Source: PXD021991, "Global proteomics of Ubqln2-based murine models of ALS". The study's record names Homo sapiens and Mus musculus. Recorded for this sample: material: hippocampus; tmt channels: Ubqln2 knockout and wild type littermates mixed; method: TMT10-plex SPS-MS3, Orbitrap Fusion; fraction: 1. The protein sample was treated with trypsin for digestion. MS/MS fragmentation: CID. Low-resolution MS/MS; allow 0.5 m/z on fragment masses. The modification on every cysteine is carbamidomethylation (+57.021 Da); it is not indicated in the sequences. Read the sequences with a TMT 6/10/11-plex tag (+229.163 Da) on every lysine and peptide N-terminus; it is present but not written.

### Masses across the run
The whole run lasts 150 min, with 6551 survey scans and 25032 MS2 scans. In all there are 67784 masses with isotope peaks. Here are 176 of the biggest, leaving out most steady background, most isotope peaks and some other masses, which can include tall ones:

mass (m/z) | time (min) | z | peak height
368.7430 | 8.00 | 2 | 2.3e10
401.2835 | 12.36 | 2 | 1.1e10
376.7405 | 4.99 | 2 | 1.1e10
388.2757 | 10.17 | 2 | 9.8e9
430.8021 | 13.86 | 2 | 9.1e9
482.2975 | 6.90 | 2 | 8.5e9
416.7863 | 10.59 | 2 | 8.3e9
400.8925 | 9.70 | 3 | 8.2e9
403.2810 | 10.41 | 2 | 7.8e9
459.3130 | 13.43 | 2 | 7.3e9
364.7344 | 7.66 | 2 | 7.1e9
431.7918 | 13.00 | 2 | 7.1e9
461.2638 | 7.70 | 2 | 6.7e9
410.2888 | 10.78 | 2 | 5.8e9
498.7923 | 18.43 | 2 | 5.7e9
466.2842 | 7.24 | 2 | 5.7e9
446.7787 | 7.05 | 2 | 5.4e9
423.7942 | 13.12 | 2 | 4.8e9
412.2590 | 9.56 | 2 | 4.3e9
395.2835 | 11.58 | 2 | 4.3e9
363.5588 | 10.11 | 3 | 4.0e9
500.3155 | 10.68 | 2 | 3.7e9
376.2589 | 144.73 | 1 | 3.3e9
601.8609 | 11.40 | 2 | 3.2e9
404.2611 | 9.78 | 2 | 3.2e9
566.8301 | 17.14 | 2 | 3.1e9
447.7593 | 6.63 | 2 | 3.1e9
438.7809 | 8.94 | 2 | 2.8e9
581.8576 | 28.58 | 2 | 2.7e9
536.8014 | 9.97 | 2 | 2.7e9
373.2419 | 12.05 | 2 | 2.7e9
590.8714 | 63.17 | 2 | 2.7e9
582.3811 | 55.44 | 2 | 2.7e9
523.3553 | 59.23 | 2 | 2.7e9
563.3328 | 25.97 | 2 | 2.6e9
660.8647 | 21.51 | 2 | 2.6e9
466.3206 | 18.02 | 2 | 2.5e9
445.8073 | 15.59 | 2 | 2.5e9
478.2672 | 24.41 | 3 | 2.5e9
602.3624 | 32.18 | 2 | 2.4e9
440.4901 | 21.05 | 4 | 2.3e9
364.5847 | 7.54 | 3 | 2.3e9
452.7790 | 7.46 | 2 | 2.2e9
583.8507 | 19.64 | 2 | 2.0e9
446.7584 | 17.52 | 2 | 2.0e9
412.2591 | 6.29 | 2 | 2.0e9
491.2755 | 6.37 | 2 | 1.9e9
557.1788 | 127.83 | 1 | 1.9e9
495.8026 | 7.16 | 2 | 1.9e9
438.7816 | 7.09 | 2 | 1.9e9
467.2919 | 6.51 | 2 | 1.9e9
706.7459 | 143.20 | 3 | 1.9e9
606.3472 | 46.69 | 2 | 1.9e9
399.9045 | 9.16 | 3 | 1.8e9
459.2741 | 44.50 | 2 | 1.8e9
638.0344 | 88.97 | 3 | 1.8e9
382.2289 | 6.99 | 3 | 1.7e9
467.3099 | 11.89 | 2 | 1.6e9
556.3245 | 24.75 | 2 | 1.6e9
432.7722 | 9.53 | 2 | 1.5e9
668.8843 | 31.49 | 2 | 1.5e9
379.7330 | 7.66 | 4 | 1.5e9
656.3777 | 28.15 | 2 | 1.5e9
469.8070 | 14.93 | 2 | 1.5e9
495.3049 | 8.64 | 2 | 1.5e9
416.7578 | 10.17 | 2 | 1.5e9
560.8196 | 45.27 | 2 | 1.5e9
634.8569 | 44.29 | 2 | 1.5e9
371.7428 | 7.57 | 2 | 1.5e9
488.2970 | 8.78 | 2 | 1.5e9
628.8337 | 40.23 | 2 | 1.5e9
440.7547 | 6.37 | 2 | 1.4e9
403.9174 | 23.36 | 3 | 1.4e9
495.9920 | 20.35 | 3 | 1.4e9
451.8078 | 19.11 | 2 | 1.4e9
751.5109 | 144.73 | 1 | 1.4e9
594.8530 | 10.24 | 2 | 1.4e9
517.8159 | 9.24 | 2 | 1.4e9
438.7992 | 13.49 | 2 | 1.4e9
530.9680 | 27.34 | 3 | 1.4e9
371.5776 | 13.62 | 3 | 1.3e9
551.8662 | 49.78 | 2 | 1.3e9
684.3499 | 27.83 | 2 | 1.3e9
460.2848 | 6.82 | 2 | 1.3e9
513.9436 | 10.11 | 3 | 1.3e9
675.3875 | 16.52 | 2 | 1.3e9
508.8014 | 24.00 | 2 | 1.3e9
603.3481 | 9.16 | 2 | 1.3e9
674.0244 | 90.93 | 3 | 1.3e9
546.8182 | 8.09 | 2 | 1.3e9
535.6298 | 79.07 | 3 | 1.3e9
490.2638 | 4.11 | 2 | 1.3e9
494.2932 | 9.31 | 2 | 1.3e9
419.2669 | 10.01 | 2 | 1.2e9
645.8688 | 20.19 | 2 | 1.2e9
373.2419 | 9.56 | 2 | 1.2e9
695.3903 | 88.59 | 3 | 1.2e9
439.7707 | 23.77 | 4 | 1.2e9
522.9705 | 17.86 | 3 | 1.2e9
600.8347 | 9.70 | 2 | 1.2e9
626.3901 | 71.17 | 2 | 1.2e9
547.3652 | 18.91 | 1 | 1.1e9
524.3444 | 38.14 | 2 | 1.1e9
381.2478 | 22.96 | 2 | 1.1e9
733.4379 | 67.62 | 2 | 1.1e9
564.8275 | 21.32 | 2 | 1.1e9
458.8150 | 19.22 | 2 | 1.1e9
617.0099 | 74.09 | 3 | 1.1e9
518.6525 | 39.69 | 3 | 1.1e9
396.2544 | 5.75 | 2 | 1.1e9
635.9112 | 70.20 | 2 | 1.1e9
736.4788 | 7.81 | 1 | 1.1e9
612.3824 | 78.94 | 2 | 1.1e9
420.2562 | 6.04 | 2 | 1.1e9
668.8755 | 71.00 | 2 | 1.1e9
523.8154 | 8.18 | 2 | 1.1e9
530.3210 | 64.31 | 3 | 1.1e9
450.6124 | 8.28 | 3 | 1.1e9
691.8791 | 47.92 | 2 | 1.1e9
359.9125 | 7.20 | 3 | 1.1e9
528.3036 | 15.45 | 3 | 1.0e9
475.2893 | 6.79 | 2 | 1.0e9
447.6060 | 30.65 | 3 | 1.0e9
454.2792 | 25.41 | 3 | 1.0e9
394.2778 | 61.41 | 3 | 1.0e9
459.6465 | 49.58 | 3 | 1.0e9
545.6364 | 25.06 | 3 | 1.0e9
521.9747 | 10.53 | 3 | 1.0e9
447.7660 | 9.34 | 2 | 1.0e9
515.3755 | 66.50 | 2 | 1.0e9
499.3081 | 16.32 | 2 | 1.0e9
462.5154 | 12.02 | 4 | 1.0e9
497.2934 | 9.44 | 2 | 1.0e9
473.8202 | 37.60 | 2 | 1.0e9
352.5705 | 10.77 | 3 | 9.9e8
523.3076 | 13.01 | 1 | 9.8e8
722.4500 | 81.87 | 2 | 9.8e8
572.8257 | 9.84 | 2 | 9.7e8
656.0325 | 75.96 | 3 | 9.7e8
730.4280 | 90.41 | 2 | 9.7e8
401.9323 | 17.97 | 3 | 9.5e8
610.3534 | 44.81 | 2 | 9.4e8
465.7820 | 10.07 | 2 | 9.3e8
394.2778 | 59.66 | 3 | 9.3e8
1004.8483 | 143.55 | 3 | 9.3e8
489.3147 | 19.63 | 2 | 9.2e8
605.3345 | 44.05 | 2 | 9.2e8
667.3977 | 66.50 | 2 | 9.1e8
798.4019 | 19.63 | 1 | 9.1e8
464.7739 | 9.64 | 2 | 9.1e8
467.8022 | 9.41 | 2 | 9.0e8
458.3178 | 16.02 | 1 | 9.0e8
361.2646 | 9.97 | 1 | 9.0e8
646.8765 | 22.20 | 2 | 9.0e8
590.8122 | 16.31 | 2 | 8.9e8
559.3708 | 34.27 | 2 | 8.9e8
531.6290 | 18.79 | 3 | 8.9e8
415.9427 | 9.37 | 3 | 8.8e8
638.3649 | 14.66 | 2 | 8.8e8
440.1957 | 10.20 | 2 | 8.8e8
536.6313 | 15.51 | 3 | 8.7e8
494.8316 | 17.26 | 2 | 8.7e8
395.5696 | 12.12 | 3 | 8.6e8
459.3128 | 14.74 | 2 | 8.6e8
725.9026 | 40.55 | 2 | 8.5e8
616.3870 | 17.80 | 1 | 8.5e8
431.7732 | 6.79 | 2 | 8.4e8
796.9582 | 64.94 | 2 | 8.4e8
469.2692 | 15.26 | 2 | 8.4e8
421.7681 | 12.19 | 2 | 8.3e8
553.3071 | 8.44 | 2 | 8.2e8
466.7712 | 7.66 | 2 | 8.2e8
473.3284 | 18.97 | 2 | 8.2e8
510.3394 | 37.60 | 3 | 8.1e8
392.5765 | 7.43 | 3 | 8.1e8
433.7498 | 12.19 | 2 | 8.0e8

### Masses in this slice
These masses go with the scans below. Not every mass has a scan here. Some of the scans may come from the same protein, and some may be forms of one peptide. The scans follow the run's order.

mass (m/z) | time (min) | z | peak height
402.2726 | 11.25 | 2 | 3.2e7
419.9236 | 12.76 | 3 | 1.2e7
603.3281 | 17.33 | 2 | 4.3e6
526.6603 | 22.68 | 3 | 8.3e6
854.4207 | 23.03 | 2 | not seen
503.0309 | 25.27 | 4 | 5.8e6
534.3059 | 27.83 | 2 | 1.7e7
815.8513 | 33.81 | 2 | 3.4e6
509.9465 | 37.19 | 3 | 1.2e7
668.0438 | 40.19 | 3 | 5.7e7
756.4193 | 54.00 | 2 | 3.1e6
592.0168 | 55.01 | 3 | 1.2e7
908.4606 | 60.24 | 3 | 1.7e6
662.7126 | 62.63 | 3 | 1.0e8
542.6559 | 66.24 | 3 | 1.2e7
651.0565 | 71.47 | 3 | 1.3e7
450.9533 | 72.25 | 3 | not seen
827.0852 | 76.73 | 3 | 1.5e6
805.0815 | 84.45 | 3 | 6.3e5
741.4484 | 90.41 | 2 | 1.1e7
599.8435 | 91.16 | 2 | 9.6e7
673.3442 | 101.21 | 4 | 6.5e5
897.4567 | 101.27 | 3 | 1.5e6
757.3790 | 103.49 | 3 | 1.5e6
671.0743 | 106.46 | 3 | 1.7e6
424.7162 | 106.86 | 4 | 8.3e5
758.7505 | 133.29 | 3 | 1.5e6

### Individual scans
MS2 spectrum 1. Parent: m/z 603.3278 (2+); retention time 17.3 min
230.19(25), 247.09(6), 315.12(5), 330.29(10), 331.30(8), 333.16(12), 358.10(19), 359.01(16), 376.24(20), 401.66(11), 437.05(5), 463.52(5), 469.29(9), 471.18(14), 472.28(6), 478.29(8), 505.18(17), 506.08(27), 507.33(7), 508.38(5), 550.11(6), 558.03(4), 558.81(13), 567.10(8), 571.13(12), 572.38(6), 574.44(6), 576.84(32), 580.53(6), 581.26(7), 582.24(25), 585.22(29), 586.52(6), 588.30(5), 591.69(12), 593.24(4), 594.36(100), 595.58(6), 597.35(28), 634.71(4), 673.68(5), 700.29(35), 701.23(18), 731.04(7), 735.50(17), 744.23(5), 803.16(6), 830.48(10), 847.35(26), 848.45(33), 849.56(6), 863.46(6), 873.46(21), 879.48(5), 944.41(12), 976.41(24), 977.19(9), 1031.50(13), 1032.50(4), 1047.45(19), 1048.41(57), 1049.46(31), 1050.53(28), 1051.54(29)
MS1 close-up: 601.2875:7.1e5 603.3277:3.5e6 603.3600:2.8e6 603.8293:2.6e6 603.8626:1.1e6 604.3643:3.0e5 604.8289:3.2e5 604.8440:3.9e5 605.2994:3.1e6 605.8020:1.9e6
Best match: EFPQAAASR (0.98)
Peak identities: 333.16: y3, 700.29: y7, 847.35: y8, 506.08: b2, 873.46: b6, 944.41: b7, 1031.50: b8, 315.12: y3-H2O, 478.29: a2, 585.22: b3-H2O or y6-H2O, 594.36: prec-H2O++, 701.23: y7 13C, 1032.50: b8 13C

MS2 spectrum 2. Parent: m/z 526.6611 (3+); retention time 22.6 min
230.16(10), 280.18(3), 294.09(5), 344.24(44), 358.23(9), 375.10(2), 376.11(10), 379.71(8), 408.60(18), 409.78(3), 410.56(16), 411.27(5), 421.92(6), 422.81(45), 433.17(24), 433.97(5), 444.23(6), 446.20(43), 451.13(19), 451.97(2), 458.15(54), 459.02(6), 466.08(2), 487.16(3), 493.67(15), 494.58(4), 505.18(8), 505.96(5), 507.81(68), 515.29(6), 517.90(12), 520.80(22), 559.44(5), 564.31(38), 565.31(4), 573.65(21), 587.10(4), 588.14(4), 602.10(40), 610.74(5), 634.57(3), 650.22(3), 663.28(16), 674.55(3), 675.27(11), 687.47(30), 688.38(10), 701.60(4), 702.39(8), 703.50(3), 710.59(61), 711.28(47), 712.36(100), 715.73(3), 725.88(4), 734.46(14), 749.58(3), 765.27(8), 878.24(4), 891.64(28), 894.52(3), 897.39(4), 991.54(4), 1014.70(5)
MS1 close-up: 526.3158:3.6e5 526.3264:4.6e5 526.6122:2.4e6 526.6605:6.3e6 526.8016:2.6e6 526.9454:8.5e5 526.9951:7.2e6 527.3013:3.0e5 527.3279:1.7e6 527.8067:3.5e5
Best match: KQEAVMGK (0.99)
Peak identities: 376.11: y1, 433.17: y2, 564.31: y3, 663.28: y4, 734.46: y5, 991.54: y7, 422.81: b3++, 458.15: b4++, 1014.70: b5, 507.81: b5++, 573.65: b6++, 602.10: b7++, 559.44: a1, 687.47: a2, 358.23: y1-H2O or b2++, 520.80: prec-H2O+++, 565.31: y3 13C

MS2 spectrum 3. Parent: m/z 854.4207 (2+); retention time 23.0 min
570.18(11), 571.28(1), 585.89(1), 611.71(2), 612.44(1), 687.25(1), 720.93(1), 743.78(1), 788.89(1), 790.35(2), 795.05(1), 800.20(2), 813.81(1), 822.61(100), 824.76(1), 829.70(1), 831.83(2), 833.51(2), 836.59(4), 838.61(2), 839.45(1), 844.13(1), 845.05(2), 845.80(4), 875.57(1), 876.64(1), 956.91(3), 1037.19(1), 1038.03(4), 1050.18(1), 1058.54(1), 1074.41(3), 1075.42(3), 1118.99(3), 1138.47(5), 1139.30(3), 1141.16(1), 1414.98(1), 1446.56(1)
Best match: AGPDYGQGM(+15.99)NPISR (0.90)
Peak identities: 1138.47: y10, 570.18: b4, 571.28: b4 13C, 1139.30: y10 13C

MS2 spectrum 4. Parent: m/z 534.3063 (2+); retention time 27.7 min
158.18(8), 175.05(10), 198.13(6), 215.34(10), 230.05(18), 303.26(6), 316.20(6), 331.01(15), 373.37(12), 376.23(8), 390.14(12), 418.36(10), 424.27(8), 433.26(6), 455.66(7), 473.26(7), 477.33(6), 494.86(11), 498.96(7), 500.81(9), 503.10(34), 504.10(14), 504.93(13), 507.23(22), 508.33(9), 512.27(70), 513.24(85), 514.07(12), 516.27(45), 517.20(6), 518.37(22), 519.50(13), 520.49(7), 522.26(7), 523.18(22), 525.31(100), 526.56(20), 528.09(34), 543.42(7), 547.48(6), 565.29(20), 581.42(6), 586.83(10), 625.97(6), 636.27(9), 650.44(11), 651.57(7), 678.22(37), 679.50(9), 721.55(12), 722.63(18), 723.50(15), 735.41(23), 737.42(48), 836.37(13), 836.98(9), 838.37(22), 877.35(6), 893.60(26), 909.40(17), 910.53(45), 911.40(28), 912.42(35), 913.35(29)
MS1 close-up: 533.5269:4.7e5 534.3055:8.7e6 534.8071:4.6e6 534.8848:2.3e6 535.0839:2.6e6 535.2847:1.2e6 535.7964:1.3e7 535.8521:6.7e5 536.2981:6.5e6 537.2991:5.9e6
Best match: TSFLGTGR (0.99)
Peak identities: 175.05: y1, 503.10: y5, 650.44: y6, 737.42: y7, 331.01: b1, 418.36: b2, 565.29: b3, 678.22: b4, 735.41: b5, 836.37: b6, 893.60: b7, 158.18: y1-NH3, 316.20: y3-NH3, 303.26: a1, 390.14: y4 or a2, 525.31: prec-H2O++, 504.10: y5 13C

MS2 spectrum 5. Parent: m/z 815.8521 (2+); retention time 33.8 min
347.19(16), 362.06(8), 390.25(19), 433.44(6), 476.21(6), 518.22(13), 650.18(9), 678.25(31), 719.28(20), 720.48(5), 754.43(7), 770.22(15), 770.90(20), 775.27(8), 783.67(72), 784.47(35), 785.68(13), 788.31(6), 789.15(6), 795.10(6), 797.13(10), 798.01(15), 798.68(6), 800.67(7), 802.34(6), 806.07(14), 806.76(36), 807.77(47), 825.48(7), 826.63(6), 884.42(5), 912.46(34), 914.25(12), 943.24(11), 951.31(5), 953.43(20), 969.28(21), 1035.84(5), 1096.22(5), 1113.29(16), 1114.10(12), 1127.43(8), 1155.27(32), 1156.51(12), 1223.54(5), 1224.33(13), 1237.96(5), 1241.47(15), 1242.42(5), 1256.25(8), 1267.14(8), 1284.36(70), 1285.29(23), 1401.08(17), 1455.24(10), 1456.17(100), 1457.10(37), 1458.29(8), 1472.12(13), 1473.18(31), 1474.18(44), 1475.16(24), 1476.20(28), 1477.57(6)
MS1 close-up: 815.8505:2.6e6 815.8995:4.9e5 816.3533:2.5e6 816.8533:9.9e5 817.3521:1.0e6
Best match: CQCFSGWEGDR (0.99)
Peak identities: 347.19: y3, 476.21: y4, 719.28: y6, 806.07: y7, 953.43: y8, 1113.29: y9, 1241.47: y10, 390.25: b1, 518.22: b2, 678.25: b3, 825.48: b4, 912.46: b5, 969.28: b6, 1155.27: b7, 1284.36: b8, 788.31: y7-H2O, 1223.54: y10-H2O, 1224.33: y10-NH3, 951.31: b6-H2O, 362.06: a1, 650.18: a3, 884.42: a5, 1127.43: a7, 806.76: prec-H2O++, 807.77: prec-NH3++, 1114.10: y9 13C, 1242.42: y10 13C, 1285.29: b8 13C

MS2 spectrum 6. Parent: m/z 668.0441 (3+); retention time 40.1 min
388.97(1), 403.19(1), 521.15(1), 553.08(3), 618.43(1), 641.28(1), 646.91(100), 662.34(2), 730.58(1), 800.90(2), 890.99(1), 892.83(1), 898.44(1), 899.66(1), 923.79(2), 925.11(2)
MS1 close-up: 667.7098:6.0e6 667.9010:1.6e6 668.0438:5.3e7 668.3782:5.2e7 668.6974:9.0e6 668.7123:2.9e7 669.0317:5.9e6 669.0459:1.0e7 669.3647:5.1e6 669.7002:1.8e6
Best match: IAEM(+15.99)GKPVLGENNR (0.60)
Peak identities: 553.08: b6++

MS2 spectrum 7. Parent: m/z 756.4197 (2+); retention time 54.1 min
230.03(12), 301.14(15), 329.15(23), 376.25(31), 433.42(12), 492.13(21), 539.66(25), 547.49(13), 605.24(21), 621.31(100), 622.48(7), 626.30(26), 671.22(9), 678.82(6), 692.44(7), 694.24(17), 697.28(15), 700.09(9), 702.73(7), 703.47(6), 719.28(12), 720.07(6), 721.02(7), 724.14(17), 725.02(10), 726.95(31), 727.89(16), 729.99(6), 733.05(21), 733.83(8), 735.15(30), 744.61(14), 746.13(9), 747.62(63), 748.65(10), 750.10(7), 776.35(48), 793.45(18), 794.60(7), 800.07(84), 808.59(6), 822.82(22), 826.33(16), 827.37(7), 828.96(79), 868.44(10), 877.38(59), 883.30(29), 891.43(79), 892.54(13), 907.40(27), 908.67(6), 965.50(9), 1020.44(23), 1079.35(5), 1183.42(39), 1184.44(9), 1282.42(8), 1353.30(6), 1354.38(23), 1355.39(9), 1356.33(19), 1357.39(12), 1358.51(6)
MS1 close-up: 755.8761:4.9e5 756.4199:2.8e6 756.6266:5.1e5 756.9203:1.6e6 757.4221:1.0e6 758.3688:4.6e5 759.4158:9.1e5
Best match: VYLNGDGMGK (0.99)
Peak identities: 376.25: y1, 621.31: y4, 793.45: y6, 907.40: y7, 1020.44: y8, 1183.42: y9, 329.15: b1, 492.13: b2, 605.24: b3, 776.35: b5, 891.43: b6, 1079.35: b8, 301.14: a1, 719.28: b4 or y5-NH3, 747.62: prec-H2O++, 622.48: y4 13C, 794.60: y6 13C, 892.54: b6 13C, 1184.44: y9 13C

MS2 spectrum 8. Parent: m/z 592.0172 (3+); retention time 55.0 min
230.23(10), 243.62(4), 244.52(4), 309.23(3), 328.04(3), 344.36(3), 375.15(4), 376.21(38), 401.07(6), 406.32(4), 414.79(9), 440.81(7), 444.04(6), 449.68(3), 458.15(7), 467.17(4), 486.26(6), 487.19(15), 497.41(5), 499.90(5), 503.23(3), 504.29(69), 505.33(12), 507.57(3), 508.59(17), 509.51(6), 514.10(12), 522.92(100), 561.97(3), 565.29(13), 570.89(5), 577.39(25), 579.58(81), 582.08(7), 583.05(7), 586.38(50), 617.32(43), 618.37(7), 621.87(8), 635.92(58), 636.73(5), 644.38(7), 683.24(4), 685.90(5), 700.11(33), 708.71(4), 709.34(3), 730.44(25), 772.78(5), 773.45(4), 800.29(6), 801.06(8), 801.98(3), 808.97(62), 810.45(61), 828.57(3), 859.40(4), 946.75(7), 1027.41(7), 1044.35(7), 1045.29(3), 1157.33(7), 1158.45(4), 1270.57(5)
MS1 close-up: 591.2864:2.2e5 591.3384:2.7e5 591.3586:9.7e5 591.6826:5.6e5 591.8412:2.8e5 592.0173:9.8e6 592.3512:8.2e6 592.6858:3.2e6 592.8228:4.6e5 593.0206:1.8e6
Best match: RQWQSELLQK (0.99)
Peak identities: 376.21: y1, 504.29: y2, 617.32: y3, 309.23: y3++, 730.44: y4, 859.40: y5, 414.79: b4++, 458.15: b5++, 522.92: b6++, 579.58: b7++, 1270.57: b8, 635.92: b8++, 700.11: b9++, 487.19: y2-NH3, 810.45: b4-H2O, 1027.41: b6-NH3, 505.33: y2 13C, 618.37: y3 13C

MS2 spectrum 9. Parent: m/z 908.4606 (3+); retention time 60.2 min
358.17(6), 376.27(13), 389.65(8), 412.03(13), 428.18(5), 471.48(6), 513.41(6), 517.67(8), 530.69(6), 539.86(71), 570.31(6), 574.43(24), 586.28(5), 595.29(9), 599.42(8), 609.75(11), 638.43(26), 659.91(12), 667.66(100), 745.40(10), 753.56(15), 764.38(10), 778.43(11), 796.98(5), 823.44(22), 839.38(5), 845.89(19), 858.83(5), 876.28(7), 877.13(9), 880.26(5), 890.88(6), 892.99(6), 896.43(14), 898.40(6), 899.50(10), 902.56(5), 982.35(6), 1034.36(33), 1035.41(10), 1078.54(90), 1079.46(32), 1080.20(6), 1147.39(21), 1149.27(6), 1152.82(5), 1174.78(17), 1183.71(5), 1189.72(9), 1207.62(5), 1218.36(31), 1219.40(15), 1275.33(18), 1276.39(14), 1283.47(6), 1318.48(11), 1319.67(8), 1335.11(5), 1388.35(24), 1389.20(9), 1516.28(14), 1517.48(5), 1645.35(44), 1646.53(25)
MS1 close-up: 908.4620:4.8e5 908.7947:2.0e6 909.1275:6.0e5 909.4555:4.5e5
Best match: QLQCCDLAGLQEPGEQPGHK (0.99)
Peak identities: 376.27: y1, 513.41: y2, 570.31: y3, 1078.54: y8, 539.86: y8++, 1207.62: y9, 753.56: y12++, 845.89: y14++, 1183.71: y19++, 599.42: b3, 1034.36: b6, 517.67: b6++, 1147.39: b7, 1218.36: b8, 609.75: b8++, 1275.33: b9, 638.43: b9++, 1388.35: b10, 1645.35: b12, 823.44: b12++, 1318.48: y10-NH3, 1174.78: b19++ or y19-H2O++, 1035.41: b6 13C, 1079.46: y8 13C, 1219.40: b8 13C, 1276.39: b9 13C, 1319.67: y10-NH3 13C, 1389.20: b10 13C, 1646.53: b12 13C

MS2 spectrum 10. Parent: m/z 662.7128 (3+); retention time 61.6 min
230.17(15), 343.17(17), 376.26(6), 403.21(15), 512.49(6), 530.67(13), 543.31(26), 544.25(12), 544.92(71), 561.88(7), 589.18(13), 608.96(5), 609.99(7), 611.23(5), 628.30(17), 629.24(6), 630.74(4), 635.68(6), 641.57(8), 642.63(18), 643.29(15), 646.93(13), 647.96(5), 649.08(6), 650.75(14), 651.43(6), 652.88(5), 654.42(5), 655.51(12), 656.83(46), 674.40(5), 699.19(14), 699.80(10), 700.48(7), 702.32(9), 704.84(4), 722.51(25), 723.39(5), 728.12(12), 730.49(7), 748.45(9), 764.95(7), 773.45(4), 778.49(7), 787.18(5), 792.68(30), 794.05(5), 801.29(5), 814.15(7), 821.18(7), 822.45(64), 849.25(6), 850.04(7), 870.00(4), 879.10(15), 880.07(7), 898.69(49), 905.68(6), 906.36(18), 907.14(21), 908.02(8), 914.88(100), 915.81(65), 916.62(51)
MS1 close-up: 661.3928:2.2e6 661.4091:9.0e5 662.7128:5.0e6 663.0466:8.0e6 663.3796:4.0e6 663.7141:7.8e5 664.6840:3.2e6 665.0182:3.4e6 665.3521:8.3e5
Best match: IAEMGKPVLGENNR (0.99)
Peak identities: 403.21: y3, 589.18: y5, 702.32: y6, 801.29: y7, 898.69: y8, 628.30: y9++, 722.51: y11++, 822.45: y13++, 343.17: b1, 543.31: b3, 674.40: b4, 544.92: b6++, 643.29: b8++, 699.80: b9++, 728.12: b10++, 792.68: b11++, 906.36: b13++, 544.25: b3 13C

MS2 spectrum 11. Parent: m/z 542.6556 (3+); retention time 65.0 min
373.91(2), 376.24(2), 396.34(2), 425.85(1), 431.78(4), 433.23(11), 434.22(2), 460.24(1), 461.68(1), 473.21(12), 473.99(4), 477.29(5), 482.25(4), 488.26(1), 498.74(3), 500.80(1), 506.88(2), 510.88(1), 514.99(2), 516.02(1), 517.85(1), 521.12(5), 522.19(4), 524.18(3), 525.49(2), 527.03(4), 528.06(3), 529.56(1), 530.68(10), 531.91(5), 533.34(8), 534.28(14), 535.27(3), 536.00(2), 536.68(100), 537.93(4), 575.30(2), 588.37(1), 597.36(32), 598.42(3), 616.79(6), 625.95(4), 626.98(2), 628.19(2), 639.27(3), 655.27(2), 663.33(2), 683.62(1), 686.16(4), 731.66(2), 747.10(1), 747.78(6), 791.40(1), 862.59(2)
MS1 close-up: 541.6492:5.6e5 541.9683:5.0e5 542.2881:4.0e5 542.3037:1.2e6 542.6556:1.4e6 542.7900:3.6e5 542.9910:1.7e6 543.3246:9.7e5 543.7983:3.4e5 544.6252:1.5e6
Best match: ATILYATETGK (0.99)
Peak identities: 376.24: y1, 433.23: y2, 534.28: y3, 597.36: b9++, 473.21: b7-H2O++, 536.68: prec-H2O+++, 434.22: y2 13C, 535.27: y3 13C

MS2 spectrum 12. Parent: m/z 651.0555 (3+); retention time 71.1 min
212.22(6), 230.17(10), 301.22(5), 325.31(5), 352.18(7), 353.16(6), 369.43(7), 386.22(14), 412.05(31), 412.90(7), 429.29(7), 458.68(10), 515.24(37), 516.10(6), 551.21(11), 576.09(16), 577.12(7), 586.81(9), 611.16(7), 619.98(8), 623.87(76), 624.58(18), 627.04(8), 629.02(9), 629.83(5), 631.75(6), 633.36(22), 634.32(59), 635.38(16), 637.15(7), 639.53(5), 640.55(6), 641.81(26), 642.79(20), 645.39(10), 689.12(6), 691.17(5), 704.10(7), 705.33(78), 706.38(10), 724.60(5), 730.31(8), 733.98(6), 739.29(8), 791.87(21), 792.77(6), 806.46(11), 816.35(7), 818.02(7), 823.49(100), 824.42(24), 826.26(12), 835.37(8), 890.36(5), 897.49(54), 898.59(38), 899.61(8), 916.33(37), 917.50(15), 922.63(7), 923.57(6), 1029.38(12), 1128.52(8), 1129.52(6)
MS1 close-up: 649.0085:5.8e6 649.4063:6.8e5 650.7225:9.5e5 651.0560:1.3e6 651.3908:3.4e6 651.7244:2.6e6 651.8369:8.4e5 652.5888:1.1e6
Best match: AQFEPNLVPKPPR (0.99)
Peak identities: 823.49: y5, 922.63: y6, 623.87: y9++, 826.26: y12++, 551.21: y12+++, 301.22: b1, 429.29: b2, 576.09: b3, 705.33: b4, 916.33: b6, 458.68: b6++, 1029.38: b7, 515.24: b7++, 1128.52: b8, 791.87: b10++, 352.18: y3-NH3, 806.46: y5-NH3, 412.05: b2-NH3 or y5++, 577.12: b3 13C, 706.38: b4 13C, 824.42: y5 13C, 917.50: b6 13C, 1129.52: b8 13C

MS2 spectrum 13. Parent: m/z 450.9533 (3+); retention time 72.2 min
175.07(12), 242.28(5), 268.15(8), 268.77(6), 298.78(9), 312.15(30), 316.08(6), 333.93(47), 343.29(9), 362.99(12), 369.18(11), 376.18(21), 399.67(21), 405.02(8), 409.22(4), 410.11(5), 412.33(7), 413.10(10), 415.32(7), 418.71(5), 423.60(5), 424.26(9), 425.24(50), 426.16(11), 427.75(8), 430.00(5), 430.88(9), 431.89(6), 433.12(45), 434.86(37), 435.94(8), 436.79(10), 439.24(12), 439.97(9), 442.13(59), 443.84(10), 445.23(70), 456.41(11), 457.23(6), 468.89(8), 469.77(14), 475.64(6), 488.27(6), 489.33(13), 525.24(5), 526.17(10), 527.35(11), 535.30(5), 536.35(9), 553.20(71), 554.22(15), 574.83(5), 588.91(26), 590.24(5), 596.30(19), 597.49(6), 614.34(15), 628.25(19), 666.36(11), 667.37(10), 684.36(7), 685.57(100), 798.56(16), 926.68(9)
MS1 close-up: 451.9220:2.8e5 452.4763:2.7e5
Best match: LLASALQIHR (0.99)
Peak identities: 175.07: y1, 312.15: y2, 425.24: y3, 553.20: y4, 666.36: y5, 333.93: y5++, 369.18: y6++, 456.41: b2, 527.35: b3, 614.34: b4, 685.57: b5, 798.56: b6, 399.67: b6++, 926.68: b7, 588.91: b9++, 535.30: y4-H2O, 596.30: b4-H2O, 343.29: b1 or b5++, 445.23: prec-H2O+++, 426.16: y3 13C, 554.22: y4 13C, 597.49: b4-H2O 13C

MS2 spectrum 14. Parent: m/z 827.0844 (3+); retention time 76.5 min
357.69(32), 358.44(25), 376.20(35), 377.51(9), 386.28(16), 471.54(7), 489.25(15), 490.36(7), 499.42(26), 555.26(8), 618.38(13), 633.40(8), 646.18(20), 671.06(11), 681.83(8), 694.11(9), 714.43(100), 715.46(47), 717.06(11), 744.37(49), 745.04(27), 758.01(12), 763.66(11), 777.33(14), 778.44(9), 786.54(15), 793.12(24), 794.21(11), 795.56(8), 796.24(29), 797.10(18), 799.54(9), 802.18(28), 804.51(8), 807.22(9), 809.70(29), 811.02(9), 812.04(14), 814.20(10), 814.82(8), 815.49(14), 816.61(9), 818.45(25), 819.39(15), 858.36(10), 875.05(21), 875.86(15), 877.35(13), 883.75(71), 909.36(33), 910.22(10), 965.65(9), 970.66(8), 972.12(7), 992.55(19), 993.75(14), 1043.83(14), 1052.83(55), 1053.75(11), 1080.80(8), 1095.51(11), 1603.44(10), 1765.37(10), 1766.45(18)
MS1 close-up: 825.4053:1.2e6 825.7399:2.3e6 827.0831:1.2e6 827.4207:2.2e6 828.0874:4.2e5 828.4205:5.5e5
Best match: STNTYIGEDNYDYPQIK (0.99)
Peak identities: 376.20: y1, 489.25: y2, 714.43: y4, 357.69: y4++, 877.35: y5, 992.55: y6, 633.40: b4, 796.24: b5, 909.36: b6, 1095.51: b8, 744.37: b11++, 802.18: b12++, 883.75: b13++, 1052.83: b16++, 777.33: y11-NH3++ or y11-H2O++, 715.46: y4 13C, 797.10: b5 13C, 910.22: b6 13C

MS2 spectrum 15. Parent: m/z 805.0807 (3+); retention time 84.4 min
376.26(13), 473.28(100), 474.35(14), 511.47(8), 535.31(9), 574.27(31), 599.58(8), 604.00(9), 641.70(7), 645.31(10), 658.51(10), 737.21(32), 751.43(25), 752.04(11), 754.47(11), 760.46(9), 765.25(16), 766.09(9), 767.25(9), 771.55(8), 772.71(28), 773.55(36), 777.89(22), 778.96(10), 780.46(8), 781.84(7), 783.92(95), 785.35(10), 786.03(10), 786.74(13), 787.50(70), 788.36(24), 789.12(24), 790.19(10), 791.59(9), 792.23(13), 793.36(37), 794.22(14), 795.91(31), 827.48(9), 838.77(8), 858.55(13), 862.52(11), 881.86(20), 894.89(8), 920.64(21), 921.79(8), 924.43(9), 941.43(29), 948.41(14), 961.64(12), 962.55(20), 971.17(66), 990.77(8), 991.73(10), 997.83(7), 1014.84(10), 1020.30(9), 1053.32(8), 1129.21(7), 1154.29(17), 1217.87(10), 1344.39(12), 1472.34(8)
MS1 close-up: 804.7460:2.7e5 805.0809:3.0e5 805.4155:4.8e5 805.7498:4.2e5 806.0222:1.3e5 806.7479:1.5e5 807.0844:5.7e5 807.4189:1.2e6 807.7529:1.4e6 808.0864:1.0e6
Best match: APIFEPGGSMQQGM(+15.99)YTPK (0.90) or APIFEPGGSM(+15.99)QQGMYTPK (0.05)
Localization is not certain.
Peak identities, taking the likeliest candidate: 376.26: y1, 473.28: y2, 574.27: y3, 535.31: y7++, 511.47: b3, 787.50: b5, 838.77: b14++, 920.64: b15++, 971.17: b16++, 765.25: y12++ or b13++, 941.43: y6 or b7, 474.35: y2 13C, 788.36: b5 13C

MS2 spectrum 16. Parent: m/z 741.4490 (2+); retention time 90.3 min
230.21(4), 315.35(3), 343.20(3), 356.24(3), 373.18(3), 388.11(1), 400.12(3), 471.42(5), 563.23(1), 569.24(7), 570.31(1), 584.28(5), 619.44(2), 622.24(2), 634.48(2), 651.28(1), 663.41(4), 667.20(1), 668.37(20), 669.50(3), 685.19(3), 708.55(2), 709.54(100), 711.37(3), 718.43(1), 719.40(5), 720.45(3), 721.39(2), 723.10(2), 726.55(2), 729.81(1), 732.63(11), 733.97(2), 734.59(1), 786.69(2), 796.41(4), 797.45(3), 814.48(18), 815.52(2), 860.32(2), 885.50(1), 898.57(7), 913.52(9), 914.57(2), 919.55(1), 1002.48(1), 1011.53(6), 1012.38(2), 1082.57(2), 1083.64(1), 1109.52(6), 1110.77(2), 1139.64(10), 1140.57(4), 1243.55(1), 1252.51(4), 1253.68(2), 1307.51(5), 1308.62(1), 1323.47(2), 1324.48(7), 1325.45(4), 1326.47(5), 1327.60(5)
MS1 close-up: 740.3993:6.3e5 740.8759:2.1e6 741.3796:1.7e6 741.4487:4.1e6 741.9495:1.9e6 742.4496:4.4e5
Best match: LGALTEVPVPTR (0.99)
Peak identities: 373.18: y3, 569.24: y5, 668.37: y6, 898.57: y8, 1011.53: y9, 1139.64: y11, 343.20: b1, 400.12: b2, 471.42: b3, 584.28: b4, 814.48: b6, 913.52: b7, 1109.52: b9, 356.24: y3-NH3, 796.41: b6-H2O, 315.35: a1, 732.63: prec-H2O++, 570.31: y5 13C, 669.50: y6 13C, 815.52: b6 13C, 914.57: b7 13C, 1012.38: y9 13C, 1140.57: y11 13C

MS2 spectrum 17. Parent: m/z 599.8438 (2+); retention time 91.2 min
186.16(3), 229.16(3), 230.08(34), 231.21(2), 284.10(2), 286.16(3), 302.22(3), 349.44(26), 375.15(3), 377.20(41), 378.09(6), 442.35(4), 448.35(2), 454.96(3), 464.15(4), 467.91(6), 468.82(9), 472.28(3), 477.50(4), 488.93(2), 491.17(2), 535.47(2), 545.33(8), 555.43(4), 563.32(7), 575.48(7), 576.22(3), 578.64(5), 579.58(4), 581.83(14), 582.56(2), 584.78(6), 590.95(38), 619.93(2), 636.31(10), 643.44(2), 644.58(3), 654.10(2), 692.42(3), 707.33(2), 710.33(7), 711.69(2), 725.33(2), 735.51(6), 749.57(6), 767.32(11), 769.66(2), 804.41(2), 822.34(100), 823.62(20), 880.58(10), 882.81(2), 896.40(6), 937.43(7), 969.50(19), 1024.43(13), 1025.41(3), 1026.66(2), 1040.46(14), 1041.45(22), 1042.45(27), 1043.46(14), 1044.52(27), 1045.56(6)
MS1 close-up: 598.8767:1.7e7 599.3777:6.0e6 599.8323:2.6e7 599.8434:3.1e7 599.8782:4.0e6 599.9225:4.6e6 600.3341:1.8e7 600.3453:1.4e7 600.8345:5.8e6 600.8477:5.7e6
Best match: FSVFGLGSR (0.99)
Peak identities: 636.31: y6, 822.34: y8, 377.20: b1, 464.15: b2, 563.32: b3, 710.33: b4, 767.32: b5, 880.58: b6, 937.43: b7, 1024.43: b8, 472.28: y5-NH3, 804.41: y8-H2O, 545.33: b3-H2O, 692.42: b4-H2O, 590.95: prec-H2O++, 378.09: b1 13C, 1025.41: b8 13C

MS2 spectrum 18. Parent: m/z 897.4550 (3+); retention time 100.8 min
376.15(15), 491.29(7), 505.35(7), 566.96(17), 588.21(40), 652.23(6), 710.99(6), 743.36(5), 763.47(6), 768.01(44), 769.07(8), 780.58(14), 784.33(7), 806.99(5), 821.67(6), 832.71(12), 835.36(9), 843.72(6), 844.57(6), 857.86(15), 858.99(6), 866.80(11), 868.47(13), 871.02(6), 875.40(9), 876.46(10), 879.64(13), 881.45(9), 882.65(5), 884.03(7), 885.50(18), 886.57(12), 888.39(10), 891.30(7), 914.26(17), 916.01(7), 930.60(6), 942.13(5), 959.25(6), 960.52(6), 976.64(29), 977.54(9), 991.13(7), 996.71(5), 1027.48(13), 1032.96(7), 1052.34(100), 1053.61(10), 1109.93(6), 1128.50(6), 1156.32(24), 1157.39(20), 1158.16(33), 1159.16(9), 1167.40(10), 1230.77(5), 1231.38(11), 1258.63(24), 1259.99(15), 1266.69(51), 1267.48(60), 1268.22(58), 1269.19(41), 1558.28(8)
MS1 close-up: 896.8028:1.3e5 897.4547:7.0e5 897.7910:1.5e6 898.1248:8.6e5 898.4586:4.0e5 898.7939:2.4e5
Best match: GGEDYYLELCERPVQFEK (0.99)
Peak identities: 376.15: y1, 505.35: y2, 652.23: y3, 780.58: y4, 879.64: y5, 976.64: y6, 566.96: y7++, 768.01: y10++, 832.71: y11++, 1052.34: y14++, 588.21: b4, 914.26: b6, 1027.48: b7, 1156.32: b8, 857.86: b12++, 1158.16: b17++, 763.47: y4-NH3, 1128.50: a8, 977.54: y6 13C, 1157.39: b8 13C

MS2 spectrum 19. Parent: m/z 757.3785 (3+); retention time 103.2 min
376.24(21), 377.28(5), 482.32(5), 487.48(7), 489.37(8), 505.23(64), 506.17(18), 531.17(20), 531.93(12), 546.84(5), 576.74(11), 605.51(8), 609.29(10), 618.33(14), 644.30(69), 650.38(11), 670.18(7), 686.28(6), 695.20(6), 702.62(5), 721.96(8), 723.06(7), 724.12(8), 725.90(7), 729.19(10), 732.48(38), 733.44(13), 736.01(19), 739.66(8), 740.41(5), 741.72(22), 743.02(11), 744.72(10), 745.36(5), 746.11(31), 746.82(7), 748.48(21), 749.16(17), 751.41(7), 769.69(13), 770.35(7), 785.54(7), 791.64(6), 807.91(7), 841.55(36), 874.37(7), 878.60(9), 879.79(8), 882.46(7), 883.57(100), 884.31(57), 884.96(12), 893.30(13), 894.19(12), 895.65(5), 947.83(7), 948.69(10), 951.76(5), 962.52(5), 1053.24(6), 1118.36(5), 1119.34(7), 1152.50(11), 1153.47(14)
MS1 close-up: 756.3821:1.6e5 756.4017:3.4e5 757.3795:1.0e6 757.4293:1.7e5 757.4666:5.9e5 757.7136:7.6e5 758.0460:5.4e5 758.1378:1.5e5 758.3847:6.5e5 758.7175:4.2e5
Best match: AACDVFCVGDDVNIEK (0.99)
Peak identities: 376.24: y1, 505.23: y2, 618.33: y3, 732.48: y4, 531.17: y7++, 609.29: y9++, 746.11: b5, 893.30: b6, 1152.50: b8, 576.74: b8++, 769.69: b12++, 883.57: b14++, 947.83: b15++, 377.28: y1 13C, 506.17: y2 13C, 733.44: y4 13C

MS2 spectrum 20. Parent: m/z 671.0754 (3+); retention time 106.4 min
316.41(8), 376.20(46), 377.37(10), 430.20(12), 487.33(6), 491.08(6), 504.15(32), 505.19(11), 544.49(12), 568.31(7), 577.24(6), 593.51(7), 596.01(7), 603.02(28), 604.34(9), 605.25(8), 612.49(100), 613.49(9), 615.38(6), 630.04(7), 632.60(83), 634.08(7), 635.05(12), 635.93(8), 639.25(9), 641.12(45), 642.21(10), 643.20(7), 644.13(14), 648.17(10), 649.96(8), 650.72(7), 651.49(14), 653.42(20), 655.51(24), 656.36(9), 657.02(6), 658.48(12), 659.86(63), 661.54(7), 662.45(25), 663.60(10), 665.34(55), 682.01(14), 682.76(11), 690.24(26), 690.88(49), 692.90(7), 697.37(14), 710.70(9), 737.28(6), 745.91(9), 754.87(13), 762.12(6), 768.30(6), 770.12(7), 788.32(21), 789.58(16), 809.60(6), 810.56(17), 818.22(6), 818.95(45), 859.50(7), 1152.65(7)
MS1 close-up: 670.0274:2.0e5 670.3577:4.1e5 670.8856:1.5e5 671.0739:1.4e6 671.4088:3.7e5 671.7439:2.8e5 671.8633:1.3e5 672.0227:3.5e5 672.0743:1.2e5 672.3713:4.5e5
Best match: LGIAILNGGNAGVQQK (0.99)
Peak identities: 376.20: y1, 504.15: y2, 632.60: y3, 788.32: y5, 859.50: y6, 430.20: y6++, 544.49: y9++, 697.37: b5, 810.56: b6, 1152.65: b10, 612.49: b11++, 641.12: b12++, 690.88: b13++, 754.87: b14++, 818.95: b15++, 615.38: y3-NH3, 809.60: b15-H2O++, 665.34: prec-H2O+++, 377.37: y1 13C, 505.19: y2 13C

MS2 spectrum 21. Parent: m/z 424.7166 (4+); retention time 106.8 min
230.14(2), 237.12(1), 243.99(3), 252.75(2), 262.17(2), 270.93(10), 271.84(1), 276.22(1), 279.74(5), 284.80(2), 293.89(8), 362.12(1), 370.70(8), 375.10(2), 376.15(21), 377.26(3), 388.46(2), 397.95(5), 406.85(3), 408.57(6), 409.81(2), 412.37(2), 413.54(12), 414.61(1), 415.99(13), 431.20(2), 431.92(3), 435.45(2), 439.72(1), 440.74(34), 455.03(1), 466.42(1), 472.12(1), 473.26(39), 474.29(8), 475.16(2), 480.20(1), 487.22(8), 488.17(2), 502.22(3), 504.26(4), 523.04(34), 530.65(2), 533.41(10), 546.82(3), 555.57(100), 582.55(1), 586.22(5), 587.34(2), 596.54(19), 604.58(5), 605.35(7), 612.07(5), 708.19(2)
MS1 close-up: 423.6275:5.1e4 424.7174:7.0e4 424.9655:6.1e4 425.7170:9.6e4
Best match: NEIM(+15.99)HSSEM(+15.99)K (0.85)
Peak identities: 376.15: y1, 413.54: y5++, 555.57: y7++, 473.26: b2, 586.22: b3, 523.04: y2 or b7++, 377.26: y1 13C, 474.29: b2 13C

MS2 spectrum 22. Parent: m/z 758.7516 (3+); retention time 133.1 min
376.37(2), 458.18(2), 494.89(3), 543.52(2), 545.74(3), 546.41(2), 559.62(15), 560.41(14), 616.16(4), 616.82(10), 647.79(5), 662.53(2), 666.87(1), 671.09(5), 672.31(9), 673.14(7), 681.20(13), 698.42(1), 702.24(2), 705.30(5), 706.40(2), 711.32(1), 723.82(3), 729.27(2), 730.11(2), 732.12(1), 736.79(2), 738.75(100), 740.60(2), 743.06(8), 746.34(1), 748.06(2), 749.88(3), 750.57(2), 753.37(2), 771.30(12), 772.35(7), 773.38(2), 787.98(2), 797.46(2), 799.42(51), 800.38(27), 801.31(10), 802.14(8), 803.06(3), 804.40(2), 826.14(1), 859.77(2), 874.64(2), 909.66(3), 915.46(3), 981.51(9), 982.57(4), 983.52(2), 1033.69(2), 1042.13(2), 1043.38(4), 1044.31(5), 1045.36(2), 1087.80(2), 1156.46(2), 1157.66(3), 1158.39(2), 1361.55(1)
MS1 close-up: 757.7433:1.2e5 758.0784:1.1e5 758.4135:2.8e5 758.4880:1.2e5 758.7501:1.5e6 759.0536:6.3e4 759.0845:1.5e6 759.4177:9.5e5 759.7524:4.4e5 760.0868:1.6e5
Best match: ALEEVPIHIEDPPFPSVR (0.99)
Peak identities: 799.42: y7, 1043.38: y9, 647.79: y11++, 672.31: b4, 771.30: b5, 981.51: b7, 559.62: b8++, 616.82: b9++, 681.20: b10++, 738.75: b11++, 753.37: b5-H2O, 772.35: b5 13C, 800.38: y7 13C, 982.57: b7 13C

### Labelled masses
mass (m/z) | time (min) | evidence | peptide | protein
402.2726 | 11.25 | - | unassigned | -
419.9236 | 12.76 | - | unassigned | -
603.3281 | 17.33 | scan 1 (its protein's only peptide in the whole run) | EFPQAAASR | Crb2 (rests on one peptide)
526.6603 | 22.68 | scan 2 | KQEAVMGK | Traf3
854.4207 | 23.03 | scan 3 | AGPDYGQGM(+15.99)NPISR | Stau2
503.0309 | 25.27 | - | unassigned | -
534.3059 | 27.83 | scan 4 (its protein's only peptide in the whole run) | TSFLGTGR | Tenm2 (rests on one peptide)
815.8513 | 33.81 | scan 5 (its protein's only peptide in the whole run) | CQCFSGWEGDR | Itgb8 (rests on one peptide)
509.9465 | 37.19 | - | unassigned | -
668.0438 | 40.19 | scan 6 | IAEM(+15.99)GKPVLGENNR (uncertain) | Slc8a2, if the peptide is right
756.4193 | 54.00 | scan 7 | VYLNGDGMGK | Traf3
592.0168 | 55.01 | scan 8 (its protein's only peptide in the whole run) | RQWQSELLQK | Kctd8 (rests on one peptide)
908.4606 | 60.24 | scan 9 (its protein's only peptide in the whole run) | QLQCCDLAGLQEPGEQPGHK | Wdr4 (rests on one peptide)
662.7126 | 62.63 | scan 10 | IAEMGKPVLGENNR | Slc8a2
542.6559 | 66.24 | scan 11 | ATILYATETGK | Nos1
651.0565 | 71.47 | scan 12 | AQFEPNLVPKPPR | Dagla
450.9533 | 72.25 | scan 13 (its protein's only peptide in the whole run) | LLASALQIHR | Entpd2 (rests on one peptide)
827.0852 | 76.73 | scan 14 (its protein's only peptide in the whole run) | STNTYIGEDNYDYPQIK | Dcaf5 (rests on one peptide)
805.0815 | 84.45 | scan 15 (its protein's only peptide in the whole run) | APIFEPGGSMQQGM(+15.99)YTPK (site uncertain) | Ubr3 (rests on one peptide)
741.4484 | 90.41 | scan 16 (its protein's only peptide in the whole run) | LGALTEVPVPTR | Slc4a4 (rests on one peptide)
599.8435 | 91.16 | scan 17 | FSVFGLGSR | Nos1
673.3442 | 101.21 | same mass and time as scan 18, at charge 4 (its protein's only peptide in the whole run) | GGEDYYLELCERPVQFEK | Rmc1 (rests on one peptide)
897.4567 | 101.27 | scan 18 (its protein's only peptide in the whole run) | GGEDYYLELCERPVQFEK | Rmc1 (rests on one peptide)
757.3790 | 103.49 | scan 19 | AACDVFCVGDDVNIEK | Nos1
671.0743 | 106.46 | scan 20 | LGIAILNGGNAGVQQK | Ryr3
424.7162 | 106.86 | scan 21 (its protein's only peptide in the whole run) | NEIM(+15.99)HSSEM(+15.99)K | Uncharacterized protein CXorf38 homolog (Q8C5K5) (or a close relative) (rests on one peptide)
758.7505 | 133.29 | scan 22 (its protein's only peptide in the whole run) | ALEEVPIHIEDPPFPSVR | Carmil1 (rests on one peptide)

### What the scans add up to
- Scans 2 and 7: 2 peptides of TNF receptor-associated factor 3 (Traf3, Q60803). These scans cover residues 428-435 and 457-466 of its 567 residues.
- Scans 11, 17 and 19: 3 peptides of Nitric oxide synthase 1 (Nos1, Q9Z0J4). These scans cover residues 755-765, 879-887 and 937-952 of its 1429 residues.